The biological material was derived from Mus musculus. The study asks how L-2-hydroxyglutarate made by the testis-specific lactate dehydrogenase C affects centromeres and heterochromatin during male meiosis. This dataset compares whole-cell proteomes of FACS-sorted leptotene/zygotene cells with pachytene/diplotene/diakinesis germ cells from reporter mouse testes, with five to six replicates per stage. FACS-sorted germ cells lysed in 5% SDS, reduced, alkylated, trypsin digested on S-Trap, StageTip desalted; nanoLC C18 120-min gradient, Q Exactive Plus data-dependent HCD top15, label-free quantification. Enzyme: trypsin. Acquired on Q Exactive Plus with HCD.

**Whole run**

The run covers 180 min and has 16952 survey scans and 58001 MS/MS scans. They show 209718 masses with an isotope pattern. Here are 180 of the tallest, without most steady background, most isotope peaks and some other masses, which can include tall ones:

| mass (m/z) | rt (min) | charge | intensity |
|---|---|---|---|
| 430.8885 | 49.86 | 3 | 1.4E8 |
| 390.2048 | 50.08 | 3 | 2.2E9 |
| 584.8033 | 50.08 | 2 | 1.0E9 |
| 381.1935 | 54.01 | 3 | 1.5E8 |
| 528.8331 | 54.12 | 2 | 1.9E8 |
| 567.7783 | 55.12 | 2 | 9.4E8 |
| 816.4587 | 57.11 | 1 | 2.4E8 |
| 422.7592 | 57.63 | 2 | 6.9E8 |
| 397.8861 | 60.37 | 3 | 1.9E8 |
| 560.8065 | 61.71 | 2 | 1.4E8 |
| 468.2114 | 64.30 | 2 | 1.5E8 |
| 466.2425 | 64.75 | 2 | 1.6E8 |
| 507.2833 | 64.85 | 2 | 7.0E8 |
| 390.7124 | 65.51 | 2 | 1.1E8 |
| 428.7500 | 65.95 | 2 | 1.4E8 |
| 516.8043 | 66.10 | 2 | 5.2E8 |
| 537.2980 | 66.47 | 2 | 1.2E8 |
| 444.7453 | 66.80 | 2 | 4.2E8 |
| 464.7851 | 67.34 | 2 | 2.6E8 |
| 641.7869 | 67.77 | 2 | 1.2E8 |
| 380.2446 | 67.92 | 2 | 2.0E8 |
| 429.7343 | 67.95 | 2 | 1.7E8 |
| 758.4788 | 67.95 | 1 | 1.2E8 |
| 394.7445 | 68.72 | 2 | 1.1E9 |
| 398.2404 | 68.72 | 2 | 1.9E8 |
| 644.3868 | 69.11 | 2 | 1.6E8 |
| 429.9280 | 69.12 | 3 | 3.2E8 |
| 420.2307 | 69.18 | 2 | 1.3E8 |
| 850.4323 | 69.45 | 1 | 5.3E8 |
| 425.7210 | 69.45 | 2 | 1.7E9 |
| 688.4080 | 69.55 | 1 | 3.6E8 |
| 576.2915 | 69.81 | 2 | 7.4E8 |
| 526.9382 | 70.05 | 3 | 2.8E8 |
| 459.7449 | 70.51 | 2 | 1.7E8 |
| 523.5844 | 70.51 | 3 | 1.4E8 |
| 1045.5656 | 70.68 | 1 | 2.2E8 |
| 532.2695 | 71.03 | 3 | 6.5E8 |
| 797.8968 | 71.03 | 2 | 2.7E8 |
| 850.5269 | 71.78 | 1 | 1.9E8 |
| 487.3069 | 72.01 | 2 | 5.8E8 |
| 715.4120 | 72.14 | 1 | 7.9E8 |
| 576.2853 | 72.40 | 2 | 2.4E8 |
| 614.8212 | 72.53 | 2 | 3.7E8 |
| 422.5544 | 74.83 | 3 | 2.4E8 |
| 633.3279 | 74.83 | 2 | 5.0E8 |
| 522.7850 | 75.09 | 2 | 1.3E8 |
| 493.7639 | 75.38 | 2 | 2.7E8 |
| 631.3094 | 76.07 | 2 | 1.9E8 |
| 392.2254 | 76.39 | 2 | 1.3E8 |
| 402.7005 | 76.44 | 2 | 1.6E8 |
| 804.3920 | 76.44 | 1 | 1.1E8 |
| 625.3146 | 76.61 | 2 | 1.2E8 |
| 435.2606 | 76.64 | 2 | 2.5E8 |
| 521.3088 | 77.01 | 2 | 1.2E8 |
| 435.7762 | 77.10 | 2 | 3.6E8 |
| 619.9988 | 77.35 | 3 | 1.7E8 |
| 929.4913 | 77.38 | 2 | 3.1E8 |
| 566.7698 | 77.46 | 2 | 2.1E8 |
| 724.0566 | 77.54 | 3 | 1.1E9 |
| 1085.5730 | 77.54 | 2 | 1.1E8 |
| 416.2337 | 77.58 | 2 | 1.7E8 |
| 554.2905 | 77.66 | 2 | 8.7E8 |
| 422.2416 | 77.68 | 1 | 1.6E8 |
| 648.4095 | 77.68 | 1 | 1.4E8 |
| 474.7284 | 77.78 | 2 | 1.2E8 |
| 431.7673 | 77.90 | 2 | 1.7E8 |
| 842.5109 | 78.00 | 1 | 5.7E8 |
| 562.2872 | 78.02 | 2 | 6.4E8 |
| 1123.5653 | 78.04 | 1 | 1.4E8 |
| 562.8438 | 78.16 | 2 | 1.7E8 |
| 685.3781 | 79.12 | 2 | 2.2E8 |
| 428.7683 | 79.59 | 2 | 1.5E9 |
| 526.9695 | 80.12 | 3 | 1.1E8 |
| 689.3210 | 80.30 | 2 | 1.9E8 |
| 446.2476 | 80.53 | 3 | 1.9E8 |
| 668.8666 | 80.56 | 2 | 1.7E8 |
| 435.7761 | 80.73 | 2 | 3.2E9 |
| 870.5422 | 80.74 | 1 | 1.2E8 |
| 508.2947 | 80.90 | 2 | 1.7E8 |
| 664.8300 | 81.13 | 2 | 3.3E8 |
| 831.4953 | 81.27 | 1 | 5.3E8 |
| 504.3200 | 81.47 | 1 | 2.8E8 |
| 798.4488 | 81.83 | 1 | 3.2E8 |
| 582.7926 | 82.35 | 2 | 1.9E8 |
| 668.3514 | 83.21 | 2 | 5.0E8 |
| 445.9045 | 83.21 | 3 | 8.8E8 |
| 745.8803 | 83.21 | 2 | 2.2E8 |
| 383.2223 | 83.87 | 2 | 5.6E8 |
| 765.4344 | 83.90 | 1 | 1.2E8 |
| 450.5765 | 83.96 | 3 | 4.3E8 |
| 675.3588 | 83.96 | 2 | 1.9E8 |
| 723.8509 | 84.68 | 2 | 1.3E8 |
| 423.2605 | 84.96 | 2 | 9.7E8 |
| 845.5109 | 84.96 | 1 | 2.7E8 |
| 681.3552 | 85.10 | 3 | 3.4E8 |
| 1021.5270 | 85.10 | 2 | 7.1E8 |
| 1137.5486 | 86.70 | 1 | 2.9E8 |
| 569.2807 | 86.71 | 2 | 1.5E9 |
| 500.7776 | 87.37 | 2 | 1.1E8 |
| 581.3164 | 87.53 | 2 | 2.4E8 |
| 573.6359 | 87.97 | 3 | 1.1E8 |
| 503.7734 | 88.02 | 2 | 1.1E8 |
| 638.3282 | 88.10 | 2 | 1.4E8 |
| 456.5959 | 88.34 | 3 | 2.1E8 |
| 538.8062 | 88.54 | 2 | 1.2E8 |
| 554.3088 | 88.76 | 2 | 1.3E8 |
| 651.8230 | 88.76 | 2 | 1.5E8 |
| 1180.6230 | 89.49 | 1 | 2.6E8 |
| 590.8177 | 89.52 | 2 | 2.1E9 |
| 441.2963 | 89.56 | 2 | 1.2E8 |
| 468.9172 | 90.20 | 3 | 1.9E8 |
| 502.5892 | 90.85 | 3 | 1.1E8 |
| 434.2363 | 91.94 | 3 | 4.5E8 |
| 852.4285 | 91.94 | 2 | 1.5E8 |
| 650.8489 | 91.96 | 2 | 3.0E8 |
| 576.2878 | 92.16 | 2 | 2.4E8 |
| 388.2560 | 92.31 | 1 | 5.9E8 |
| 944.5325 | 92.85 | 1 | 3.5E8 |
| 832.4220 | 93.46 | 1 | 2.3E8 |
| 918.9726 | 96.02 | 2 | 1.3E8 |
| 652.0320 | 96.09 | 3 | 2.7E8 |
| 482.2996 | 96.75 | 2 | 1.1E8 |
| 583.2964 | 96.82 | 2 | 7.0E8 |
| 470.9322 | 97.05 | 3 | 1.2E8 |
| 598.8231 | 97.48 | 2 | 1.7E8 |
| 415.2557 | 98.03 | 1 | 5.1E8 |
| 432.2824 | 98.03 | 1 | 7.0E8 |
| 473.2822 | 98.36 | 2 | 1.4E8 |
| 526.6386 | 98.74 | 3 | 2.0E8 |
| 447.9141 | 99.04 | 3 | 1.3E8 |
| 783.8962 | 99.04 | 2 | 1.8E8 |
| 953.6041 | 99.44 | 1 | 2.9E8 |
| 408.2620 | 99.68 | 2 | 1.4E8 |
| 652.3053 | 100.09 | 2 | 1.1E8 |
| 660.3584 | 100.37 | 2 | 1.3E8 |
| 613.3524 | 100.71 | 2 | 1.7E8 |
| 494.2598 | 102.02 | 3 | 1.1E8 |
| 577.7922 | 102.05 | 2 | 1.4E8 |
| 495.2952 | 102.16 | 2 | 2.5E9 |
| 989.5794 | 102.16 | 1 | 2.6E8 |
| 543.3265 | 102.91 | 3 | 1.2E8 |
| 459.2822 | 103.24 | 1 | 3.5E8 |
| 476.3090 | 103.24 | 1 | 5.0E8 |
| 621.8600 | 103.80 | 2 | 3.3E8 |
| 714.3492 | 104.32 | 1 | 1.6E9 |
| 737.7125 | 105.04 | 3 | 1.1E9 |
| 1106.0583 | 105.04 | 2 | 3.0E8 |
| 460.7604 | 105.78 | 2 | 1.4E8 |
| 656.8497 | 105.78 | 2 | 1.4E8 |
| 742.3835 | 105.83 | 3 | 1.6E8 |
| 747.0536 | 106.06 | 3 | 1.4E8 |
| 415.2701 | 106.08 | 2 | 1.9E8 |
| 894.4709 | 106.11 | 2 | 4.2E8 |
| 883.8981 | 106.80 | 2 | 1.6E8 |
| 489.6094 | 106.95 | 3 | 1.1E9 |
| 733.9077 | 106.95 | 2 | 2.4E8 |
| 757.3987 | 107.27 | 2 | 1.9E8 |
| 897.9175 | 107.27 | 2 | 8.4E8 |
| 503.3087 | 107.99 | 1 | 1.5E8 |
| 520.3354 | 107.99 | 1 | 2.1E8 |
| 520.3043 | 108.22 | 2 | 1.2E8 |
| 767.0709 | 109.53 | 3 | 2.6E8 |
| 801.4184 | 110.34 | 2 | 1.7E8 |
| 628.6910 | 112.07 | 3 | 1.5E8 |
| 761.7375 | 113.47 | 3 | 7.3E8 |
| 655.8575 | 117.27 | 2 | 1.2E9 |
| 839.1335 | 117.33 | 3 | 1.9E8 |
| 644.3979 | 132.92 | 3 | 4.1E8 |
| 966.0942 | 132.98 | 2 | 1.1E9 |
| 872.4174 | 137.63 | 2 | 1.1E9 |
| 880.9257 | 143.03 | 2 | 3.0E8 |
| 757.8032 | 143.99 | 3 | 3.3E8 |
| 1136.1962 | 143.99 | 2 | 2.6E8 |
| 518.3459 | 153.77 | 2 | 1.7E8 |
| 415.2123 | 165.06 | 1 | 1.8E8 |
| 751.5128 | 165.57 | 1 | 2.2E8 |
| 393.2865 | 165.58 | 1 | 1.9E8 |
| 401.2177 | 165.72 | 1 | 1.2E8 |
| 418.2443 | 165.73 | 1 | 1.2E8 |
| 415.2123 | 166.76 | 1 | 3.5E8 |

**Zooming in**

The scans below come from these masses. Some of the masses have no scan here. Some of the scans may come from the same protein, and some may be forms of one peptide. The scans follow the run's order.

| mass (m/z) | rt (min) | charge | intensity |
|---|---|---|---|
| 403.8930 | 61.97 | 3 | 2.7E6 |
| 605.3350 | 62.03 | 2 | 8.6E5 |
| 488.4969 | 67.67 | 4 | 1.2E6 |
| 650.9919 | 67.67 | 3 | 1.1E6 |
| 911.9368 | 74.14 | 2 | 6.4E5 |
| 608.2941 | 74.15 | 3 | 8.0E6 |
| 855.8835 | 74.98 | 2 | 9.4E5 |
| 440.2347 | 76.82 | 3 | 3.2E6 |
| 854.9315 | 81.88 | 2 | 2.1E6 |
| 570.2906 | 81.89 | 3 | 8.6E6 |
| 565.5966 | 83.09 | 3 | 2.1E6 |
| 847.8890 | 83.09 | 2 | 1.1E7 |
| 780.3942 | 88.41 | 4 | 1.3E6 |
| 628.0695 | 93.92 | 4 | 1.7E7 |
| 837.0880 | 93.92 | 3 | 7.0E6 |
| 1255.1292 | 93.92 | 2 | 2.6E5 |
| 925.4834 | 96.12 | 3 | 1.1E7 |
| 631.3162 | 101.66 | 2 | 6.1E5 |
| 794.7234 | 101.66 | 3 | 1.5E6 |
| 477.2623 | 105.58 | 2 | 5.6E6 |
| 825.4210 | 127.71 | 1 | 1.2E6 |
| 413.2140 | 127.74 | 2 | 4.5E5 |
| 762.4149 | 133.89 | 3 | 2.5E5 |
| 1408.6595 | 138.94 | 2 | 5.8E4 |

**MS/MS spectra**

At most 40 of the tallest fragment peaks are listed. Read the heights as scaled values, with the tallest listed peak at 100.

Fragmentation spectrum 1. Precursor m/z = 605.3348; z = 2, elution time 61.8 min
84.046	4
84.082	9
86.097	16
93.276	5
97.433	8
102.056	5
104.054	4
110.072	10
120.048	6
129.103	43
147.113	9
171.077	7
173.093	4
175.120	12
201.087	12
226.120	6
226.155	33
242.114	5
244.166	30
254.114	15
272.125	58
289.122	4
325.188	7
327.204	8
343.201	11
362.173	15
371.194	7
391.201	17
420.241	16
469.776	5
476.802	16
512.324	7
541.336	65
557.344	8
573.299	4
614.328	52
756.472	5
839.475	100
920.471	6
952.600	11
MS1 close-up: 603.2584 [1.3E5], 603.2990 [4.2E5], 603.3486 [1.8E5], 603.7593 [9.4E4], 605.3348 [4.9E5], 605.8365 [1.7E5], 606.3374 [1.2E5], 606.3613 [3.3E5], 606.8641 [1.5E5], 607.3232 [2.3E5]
Call: EAAVPKPSAPSR - 0.90
Protein: 28S rRNA (cytosine-C(5))-methyltransferase (Nop2, Q922K7)
Marked peaks: imm E-H2O = 84.046, imm K-NH3 = 84.082, a1 = 102.056, a2 = 173.093, y1 = 175.120, b2 = 201.087, int PK = 226.155, b3-H2O = 254.114, b3 = 272.125, a4 = 343.201, b4 = 371.194, y8^2+ = 420.241, y9^2+ = 469.776, y6 = 614.328, y8 = 839.475

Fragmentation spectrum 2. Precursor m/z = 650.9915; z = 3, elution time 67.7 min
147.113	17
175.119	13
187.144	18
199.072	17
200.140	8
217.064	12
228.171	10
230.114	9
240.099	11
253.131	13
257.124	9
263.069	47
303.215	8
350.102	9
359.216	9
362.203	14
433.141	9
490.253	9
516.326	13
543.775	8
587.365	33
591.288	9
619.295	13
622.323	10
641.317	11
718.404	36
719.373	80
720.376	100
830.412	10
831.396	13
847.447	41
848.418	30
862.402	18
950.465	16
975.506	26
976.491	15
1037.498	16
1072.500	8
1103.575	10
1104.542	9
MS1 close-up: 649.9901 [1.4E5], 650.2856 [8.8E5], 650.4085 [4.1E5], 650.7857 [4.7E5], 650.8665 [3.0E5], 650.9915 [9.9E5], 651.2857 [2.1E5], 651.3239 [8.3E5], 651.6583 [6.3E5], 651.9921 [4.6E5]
Call: KVMMETQQQEMANVRK - 0.99
Protein: Synaptonemal complex protein 3 (Sycp3, P70281)
Marked peaks: y1 = 147.113, b2 = 228.171, y2 = 303.215, b3 = 359.216, b4 = 490.253, y4 = 516.326, y9-NH3^2+ = 543.775, y5 = 587.365, b5 = 619.295, y6 = 718.404, y7 = 847.447, y14^2+ = 862.402, y8 = 975.506, y9 = 1103.575
Probable co-eluting peptide: M[+15.9949]DSTEPPYSQK (2+), giving b2 = 263.069, b3 = 350.102, y3 = 362.203, y5 = 622.323, y6 = 719.373, y7 = 848.418

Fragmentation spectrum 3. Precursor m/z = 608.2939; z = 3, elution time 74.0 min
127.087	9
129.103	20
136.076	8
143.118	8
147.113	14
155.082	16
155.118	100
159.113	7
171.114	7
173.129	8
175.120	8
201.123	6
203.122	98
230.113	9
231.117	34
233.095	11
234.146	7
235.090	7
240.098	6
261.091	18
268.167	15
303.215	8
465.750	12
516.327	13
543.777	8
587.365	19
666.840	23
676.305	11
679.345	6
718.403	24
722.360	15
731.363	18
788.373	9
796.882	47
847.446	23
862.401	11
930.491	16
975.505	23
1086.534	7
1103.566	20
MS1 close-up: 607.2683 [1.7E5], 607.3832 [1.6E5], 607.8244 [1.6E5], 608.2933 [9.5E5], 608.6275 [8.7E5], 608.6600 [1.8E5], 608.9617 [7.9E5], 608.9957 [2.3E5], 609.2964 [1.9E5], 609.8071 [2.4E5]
Compared with scan 2, the neutral mass is about 128.09 Da lighter. Recurring here: scan 2's y2, y4, y5, y6, y7, y8, y9 and y14^2+. Moved by the same mass: scan 2's b3 to 231.117 (b2 here).
Call: VMMETQQQEMANVRK - 0.99
Protein: Synaptonemal complex protein 3 (Sycp3, P70281)
Marked peaks: y1-H2O = 129.103, y1 = 147.113, a2 = 203.122, int TQ = 230.113, b2 = 231.117, int ME-CO = 233.095, int ME = 261.091, y2 = 303.215, y4 = 516.327, y9-NH3^2+ = 543.777, y5 = 587.365, y11^2+ = 666.840, y6 = 718.403, y12-H2O^2+ = 722.360, y12^2+ = 731.363, y13-NH3^2+ = 788.373, y13^2+ = 796.882, y7 = 847.446, y14^2+ = 862.401, y8 = 975.505, y9-NH3 = 1086.534, y9 = 1103.566

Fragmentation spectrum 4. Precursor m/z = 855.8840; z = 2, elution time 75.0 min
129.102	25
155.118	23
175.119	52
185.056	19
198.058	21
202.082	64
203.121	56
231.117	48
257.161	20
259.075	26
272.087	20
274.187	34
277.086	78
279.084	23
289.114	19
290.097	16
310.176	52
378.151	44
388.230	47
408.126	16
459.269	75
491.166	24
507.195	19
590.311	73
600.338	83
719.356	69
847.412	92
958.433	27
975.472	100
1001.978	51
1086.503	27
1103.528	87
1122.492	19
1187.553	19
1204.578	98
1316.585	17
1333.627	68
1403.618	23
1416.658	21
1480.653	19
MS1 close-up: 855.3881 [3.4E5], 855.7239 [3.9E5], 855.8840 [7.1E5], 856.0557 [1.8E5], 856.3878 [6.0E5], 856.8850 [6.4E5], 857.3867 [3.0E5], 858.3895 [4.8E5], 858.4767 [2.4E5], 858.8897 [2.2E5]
Call: VMM[+15.9949]ETQQQEMANVR - 0.99
Protein: Synaptonemal complex protein 3 (Sycp3, P70281)
Marked peaks: y1 = 175.119, a2 = 203.121, b2 = 231.117, y2-NH3 = 257.161, int M[+15.9949]E-H2O = 259.075, y2 = 274.187, int M[+15.9949]E = 277.086, int MM[+15.9949] = 279.084, b3 = 378.151, y3 = 388.230, int MM[+15.9949]E = 408.126, y4 = 459.269, b4 = 507.195, y5 = 590.311, y6 = 719.356, y7 = 847.412, y8-NH3 = 958.433, y8 = 975.472, y9-NH3 = 1086.503, y9 = 1103.528, y10-NH3 = 1187.553, y10 = 1204.578, y11-NH3 = 1316.585, y11 = 1333.627, y12-CH4SO = 1416.658, y12 = 1480.653

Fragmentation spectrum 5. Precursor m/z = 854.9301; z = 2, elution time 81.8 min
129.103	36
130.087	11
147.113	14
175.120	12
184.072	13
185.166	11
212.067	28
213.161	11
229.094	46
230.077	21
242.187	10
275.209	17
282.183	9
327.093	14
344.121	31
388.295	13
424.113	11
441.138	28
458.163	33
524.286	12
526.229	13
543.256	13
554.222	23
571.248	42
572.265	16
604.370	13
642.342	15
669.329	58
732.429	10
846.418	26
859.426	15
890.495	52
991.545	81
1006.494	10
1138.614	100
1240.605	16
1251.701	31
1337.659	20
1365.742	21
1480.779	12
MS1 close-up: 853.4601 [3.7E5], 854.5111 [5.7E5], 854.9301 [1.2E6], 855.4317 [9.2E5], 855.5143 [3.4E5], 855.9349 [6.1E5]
Call: NNDNLFTGTQSELKK - 0.99
Protein: Synaptonemal complex protein 3 (Sycp3, P70281)
Marked peaks: y1-H2O = 129.103, y1-NH3 = 130.087, y1 = 147.113, b2-NH3 = 212.067, b2 = 229.094, int ND = 230.077, int LK = 242.187, y2 = 275.209, b3-NH3 = 327.093, b3 = 344.121, y3 = 388.295, b4-NH3 = 441.138, b4 = 458.163, a5 = 543.256, b5-NH3 = 554.222, b5 = 571.248, y5 = 604.370, y6 = 732.429, parent-NH3^2+ = 846.418, y8 = 890.495, y9 = 991.545, y10 = 1138.614, y11 = 1251.701, y12 = 1365.742, y13 = 1480.779

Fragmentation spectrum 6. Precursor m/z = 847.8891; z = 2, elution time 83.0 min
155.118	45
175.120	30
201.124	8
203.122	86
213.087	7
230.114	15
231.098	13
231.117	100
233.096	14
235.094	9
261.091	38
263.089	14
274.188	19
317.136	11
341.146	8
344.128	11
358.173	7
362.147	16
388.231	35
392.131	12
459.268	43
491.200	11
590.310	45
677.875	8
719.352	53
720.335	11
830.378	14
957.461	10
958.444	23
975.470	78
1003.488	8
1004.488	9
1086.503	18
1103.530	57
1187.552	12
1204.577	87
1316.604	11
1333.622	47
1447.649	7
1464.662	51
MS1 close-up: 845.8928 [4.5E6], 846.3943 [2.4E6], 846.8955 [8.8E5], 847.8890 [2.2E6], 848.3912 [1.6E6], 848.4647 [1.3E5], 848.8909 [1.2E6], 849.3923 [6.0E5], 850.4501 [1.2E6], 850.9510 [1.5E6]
Compared with scan 4, the neutral mass is about 15.99 Da lighter. Shared peaks include that scan's y3, y4, y5, y6, y8, y9, y10 and y11. Shifted by that mass: scan 4's b4 to 491.200, y12 to 1464.662.
Call: VMMETQQQEMANVR - 0.99
Protein: Synaptonemal complex protein 3 (Sycp3, P70281)
Marked peaks: y1 = 175.120, a2 = 203.122, int ET-H2O = 213.087, int TQ = 230.114, int ET = 231.098, b2 = 231.117, int ME-CO = 233.096, int MM-CO = 235.094, int ME = 261.091, int MM = 263.089, y2 = 274.188, int TQQ = 358.173, y3 = 388.231, int MME = 392.131, y4 = 459.268, b4 = 491.200, y5 = 590.310, y6 = 719.352, y7-NH3 = 830.378, y8-H2O = 957.461, y8-NH3 = 958.444, y8 = 975.470, y9-NH3 = 1086.503, y9 = 1103.530, y10-NH3 = 1187.552, y10 = 1204.577, y11-NH3 = 1316.604, y11 = 1333.622, y12 = 1464.662

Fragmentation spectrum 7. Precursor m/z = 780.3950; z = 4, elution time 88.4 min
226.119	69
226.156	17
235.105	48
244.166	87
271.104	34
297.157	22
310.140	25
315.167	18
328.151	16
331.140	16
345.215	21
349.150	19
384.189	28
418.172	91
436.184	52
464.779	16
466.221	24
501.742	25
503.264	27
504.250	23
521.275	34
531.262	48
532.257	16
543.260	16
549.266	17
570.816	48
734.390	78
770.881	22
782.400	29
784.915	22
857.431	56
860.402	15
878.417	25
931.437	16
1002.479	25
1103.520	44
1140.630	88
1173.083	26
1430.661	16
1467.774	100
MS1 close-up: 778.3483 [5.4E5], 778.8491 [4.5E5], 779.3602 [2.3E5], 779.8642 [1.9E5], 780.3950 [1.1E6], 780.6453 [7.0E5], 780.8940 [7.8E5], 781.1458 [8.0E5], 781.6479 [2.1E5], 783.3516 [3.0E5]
Call: FSNSIPQPHAGNSAAATPTEPDLKDQVTPK - 0.90
Protein: 28S rRNA (cytosine-C(5))-methyltransferase (Nop2, Q922K7)
Marked peaks: int PQ = 226.119, y2-H2O = 226.156, b2 = 235.105, y2 = 244.166, int NSI-H2O = 297.157, int PTE-H2O = 310.140, int NSI = 315.167, int PTE = 328.151, b3-H2O = 331.140, y3 = 345.215, b3 = 349.150, b4-H2O = 418.172, b4 = 436.184, y8^2+ = 464.779, a5 = 521.275, b5-H2O = 531.262, b5 = 549.266, y10^2+ = 570.816, y13^2+ = 734.390, y23^3+ = 782.400, y14^2+ = 784.915, y25^3+ = 857.431, y10 = 1140.630, y23^2+ = 1173.083, y13 = 1467.774

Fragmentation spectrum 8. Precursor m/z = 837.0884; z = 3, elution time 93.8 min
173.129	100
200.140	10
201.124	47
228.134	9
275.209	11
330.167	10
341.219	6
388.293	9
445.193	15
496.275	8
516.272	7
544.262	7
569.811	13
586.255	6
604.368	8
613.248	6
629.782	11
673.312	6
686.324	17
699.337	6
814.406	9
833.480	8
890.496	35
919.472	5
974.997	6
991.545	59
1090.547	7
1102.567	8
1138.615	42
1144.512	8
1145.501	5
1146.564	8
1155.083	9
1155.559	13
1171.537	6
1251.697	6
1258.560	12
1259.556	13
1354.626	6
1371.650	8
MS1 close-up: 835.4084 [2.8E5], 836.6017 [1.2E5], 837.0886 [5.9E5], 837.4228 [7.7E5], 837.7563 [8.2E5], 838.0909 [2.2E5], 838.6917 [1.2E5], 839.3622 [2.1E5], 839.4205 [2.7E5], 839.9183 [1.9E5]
Against scan 5, this peptide measures about 800.40 Da heavier. Recurring here: scan 5's y2, y3, y5, y8, y9, y10 and y11. Moved by the same mass: scan 5's b3 to 1144.512 (b10 here), b4 to 1258.560 (b11 here), b5 to 1371.650 (b12 here).
Call: SLEDVEKNNDNLFTGTQSELKK - 0.99
Protein: Synaptonemal complex protein 3 (Sycp3, P70281)
Marked peaks: a2 = 173.129, int NL-CO = 200.140, b2 = 201.124, int NL = 228.134, y2 = 275.209, b3 = 330.167, y3 = 388.293, b4 = 445.193, y9^2+ = 496.275, b5 = 544.262, y10^2+ = 569.811, y5 = 604.368, b11^2+ = 629.782, b6 = 673.312, b12^2+ = 686.324, y7 = 833.480, y8 = 890.496, y9 = 991.545, y19^2+ = 1090.547, y10 = 1138.615, b10 = 1144.512, y20-NH3^2+ = 1146.564, y11 = 1251.697, b11 = 1258.560, b11 isotope = 1259.556, b12-NH3 = 1354.626, b12 = 1371.650

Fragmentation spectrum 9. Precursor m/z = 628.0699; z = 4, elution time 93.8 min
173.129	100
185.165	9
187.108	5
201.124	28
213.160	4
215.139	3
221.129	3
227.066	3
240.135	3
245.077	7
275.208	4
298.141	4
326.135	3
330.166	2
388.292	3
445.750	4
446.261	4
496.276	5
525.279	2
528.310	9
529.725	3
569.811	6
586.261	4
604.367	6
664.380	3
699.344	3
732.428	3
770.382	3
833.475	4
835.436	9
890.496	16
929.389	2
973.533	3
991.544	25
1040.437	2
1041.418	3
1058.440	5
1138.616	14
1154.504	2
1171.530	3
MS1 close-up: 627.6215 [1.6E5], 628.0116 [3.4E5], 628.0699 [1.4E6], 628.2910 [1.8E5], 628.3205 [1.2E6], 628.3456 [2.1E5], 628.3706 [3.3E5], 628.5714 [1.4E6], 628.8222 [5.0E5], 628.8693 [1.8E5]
Same neutral mass as scan 8, at another charge and at about the same time. The peaks in common include that scan's y3, y5, y7, y8, y9, y9^2+, y10 and y10^2+.
Call: SLEDVEKNNDNLFTGTQSELKK - 0.90
Protein: Synaptonemal complex protein 3 (Sycp3, P70281)
Marked peaks: a2 = 173.129, b2 = 201.124, int ED-H2O = 227.066, int ED = 245.077, y2 = 275.208, b3 = 330.166, y3 = 388.292, y8^2+ = 445.750, y9^2+ = 496.276, y10^2+ = 569.811, y5 = 604.367, y6 = 732.428, y20^3+ = 770.382, y7 = 833.475, y8 = 890.496, y9-H2O = 973.533, y9 = 991.544, y10 = 1138.616

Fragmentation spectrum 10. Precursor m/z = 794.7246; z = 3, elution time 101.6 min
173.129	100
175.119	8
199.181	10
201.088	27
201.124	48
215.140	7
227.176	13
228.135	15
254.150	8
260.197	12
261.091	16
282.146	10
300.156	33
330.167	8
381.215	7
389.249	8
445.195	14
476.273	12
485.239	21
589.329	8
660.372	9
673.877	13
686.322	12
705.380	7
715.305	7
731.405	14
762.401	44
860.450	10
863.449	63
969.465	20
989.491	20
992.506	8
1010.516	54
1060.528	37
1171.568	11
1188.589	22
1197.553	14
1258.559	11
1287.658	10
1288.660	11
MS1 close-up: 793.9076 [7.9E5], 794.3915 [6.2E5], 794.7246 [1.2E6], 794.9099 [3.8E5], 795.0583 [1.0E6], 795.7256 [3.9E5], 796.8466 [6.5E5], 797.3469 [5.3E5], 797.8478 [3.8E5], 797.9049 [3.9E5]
Call: SLEDVEKNNDNLFTGTQSELK as its M+1 isotope - 0.99
Protein: Synaptonemal complex protein 3 (Sycp3, P70281)
Marked peaks: a2 = 173.129, b2 = 201.124, int NL = 228.135, y2 = 260.197, b3 = 330.167, b4 = 445.195, y4 = 476.273, b12^2+ = 686.322, y6 = 705.380, y7 = 762.401, y8 = 863.449, y9-H2O = 992.506, y9 = 1010.516, b11 = 1258.559

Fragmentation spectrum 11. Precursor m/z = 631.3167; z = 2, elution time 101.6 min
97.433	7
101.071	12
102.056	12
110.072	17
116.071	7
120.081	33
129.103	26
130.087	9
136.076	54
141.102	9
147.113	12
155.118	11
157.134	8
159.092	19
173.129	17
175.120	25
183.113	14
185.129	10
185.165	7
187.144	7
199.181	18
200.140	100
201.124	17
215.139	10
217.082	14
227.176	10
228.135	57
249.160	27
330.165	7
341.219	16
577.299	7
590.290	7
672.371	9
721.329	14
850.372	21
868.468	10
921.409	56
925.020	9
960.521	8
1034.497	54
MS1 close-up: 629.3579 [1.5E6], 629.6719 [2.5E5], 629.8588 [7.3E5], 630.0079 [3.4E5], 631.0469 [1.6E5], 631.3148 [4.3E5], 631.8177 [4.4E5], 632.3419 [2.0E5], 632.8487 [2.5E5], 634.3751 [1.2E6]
Call: NIIAEMEQASR - 0.99
Protein: Testis-specific gene 10 protein (Tsga10, Q6NY15)
Marked peaks: imm Q = 101.071, imm E = 102.056, int IA-CO = 157.134, y1 = 175.120, int IA = 185.129, int II-CO = 199.181, a2 = 200.140, int II = 227.176, b2 = 228.135, b3 = 341.219, y5 = 590.290, y6 = 721.329, y7 = 850.372, y8 = 921.409, y9 = 1034.497

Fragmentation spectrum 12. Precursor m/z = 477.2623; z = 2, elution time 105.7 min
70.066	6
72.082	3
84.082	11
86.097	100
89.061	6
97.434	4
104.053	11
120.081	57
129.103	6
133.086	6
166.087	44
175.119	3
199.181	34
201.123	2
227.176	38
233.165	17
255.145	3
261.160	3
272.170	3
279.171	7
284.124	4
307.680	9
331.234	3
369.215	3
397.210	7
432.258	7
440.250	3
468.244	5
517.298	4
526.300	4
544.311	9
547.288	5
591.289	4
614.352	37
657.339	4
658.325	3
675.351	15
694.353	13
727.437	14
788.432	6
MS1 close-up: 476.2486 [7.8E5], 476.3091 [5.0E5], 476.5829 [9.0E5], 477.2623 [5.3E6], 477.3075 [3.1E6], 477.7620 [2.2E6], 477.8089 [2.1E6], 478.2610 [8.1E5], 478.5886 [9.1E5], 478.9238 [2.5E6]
Call: KSLQSMLF - 0.90
Protein: Synaptonemal complex protein 3 (Sycp3, P70281)
Marked peaks: imm K-NH3 = 84.082, imm L/I = 86.097, imm M = 104.053, imm F = 120.081, y1 = 166.087, int SL = 201.123, y2-H2O = 261.160, y2 = 279.171, b4-NH3 = 440.250, b5-H2O = 526.300, b5 = 544.311, b6-H2O = 657.339, b6-NH3 = 658.325, b6 = 675.351, b7 = 788.432

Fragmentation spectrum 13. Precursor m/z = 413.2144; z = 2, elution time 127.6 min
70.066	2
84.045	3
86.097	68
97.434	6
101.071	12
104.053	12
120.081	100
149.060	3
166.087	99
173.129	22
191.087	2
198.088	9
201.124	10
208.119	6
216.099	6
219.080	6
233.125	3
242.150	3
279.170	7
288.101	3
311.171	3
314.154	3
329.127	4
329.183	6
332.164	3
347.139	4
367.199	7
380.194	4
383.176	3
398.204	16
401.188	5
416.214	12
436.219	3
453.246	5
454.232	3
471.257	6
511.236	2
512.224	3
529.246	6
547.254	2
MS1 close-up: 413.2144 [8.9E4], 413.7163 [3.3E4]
Against scan 12, the neutral mass is about 128.10 Da lighter. Recurring here: scan 12's y1 and y2. Shifted by that mass: scan 12's b5 to 416.214 (b4 here), b6 to 547.254 (b5 here).
Call: SLQSMLF - 0.99
Protein: Synaptonemal complex protein 3 (Sycp3, P70281)
Marked peaks: imm Q-NH3 = 84.045, imm L/I = 86.097, imm Q = 101.071, imm M = 104.053, imm F = 120.081, y1 = 166.087, a2 = 173.129, int SM-CO = 191.087, int QS-H2O = 198.088, b2 = 201.124, int QS = 216.099, int SM = 219.080, int LQ = 242.150, y2 = 279.170, b3-H2O = 311.171, int SML-H2O = 314.154, int QSM-H2O = 329.127, b3 = 329.183, int SML = 332.164, int QSM = 347.139, b4-H2O = 398.204, b4 = 416.214, b5-H2O = 529.246, b5 = 547.254

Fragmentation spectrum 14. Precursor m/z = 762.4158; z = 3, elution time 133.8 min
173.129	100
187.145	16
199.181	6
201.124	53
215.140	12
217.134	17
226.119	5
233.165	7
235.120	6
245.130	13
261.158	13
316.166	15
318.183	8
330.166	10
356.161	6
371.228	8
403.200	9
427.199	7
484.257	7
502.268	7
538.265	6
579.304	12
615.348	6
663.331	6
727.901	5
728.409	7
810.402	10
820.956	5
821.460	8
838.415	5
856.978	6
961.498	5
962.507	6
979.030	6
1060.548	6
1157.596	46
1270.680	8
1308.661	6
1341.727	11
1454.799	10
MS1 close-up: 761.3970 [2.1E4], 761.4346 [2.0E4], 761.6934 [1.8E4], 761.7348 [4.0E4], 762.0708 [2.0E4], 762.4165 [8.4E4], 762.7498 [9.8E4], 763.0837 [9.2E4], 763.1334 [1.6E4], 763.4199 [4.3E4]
Call: TVEPFASVIALPHLFSSEVNK - 0.99
Protein: Large ribosomal subunit protein uL1m (Mrpl1, Q99N96)
Marked peaks: a2 = 173.129, b2 = 201.124, int PF-CO = 217.134, int PH = 235.120, int PF = 245.130, y2 = 261.158, int PFA = 316.166, b3 = 330.166, int ASVI = 371.228, int PFAS = 403.200, int PFASV = 502.268, y10^2+ = 579.304, int PFASVI = 615.348, y6 = 663.331, y13^2+ = 727.901, y13^2+ isotope = 728.409, y7 = 810.402, y15^2+ = 820.956, y15^2+ isotope = 821.460, y9 = 1060.548, y10 = 1157.596, y11 = 1270.680, y12 = 1341.727, y13 = 1454.799

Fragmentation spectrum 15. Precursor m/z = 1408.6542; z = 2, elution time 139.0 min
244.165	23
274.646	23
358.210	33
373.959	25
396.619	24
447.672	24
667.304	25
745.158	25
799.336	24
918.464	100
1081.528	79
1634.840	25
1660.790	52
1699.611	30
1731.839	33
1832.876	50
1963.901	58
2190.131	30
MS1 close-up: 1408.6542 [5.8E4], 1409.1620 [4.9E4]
Call: SLSTFMNAMTASDYTIYPFSTQNPK as its M+1 isotope - 0.85; alternatively SLSTFMN[+0.9840]AMTASDYTIYPFSTQNPK - 0.05
Either deamidation, or the instrument picked a heavier isotope.
Protein: Presequence protease, mitochondrial (Pitrm1, Q8K411)
Marked peaks, assuming the first: y2 = 244.165, y3 = 358.210, b6 = 667.304, y8 = 918.464, y9 = 1081.528, y14 = 1660.790, y15 = 1731.839, y16 = 1832.876, y17 = 1963.901

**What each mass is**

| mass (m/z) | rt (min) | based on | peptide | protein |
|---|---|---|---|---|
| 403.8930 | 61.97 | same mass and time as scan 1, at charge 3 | EAAVPKPSAPSR | Nop2 |
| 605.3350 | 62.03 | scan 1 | EAAVPKPSAPSR | Nop2 |
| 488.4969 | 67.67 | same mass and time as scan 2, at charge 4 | KVMMETQQQEMANVRK | Sycp3 |
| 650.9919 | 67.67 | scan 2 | KVMMETQQQEMANVRK | Sycp3 |
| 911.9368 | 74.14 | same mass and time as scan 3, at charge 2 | VMMETQQQEMANVRK | Sycp3 |
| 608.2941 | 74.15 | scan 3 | VMMETQQQEMANVRK | Sycp3 |
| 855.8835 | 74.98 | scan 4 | VMM[+15.9949]ETQQQEMANVR | Sycp3 |
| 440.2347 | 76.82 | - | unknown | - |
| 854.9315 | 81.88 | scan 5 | NNDNLFTGTQSELKK | Sycp3 |
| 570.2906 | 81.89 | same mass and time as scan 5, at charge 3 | NNDNLFTGTQSELKK | Sycp3 |
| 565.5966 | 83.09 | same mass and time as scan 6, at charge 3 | VMMETQQQEMANVR | Sycp3 |
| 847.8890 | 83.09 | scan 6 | VMMETQQQEMANVR | Sycp3 |
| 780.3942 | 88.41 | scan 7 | FSNSIPQPHAGNSAAATPTEPDLKDQVTPK | Nop2 |
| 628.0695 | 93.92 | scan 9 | SLEDVEKNNDNLFTGTQSELKK | Sycp3 |
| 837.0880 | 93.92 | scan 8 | SLEDVEKNNDNLFTGTQSELKK | Sycp3 |
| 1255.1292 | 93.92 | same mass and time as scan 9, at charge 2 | SLEDVEKNNDNLFTGTQSELKK | Sycp3 |
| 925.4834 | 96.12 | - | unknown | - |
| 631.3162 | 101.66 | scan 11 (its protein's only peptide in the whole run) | NIIAEMEQASR | Tsga10 (rests on one peptide) |
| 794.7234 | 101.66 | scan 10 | SLEDVEKNNDNLFTGTQSELK as its M+1 isotope | Sycp3 |
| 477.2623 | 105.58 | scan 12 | KSLQSMLF | Sycp3 |
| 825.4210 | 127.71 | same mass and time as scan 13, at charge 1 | SLQSMLF | Sycp3 |
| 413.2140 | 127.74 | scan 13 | SLQSMLF | Sycp3 |
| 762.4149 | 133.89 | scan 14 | TVEPFASVIALPHLFSSEVNK | Mrpl1 |
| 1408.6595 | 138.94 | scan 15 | SLSTFMNAMTASDYTIYPFSTQNPK as its M+1 isotope | Pitrm1 |

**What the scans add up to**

- Scans 1 and 7: 2 peptides of 28S rRNA (cytosine-C(5))-methyltransferase (Nop2, Q922K7). These scans cover residues 572-601 and 690-701 of its 793 residues.
- Scans 2, 3, 4, 5, 6, 8, 9, 10, 12 and 13: 8 peptides of Synaptonemal complex protein 3 (Sycp3, P70281). These scans cover residues 203-224 and 232-254 of its 254 residues.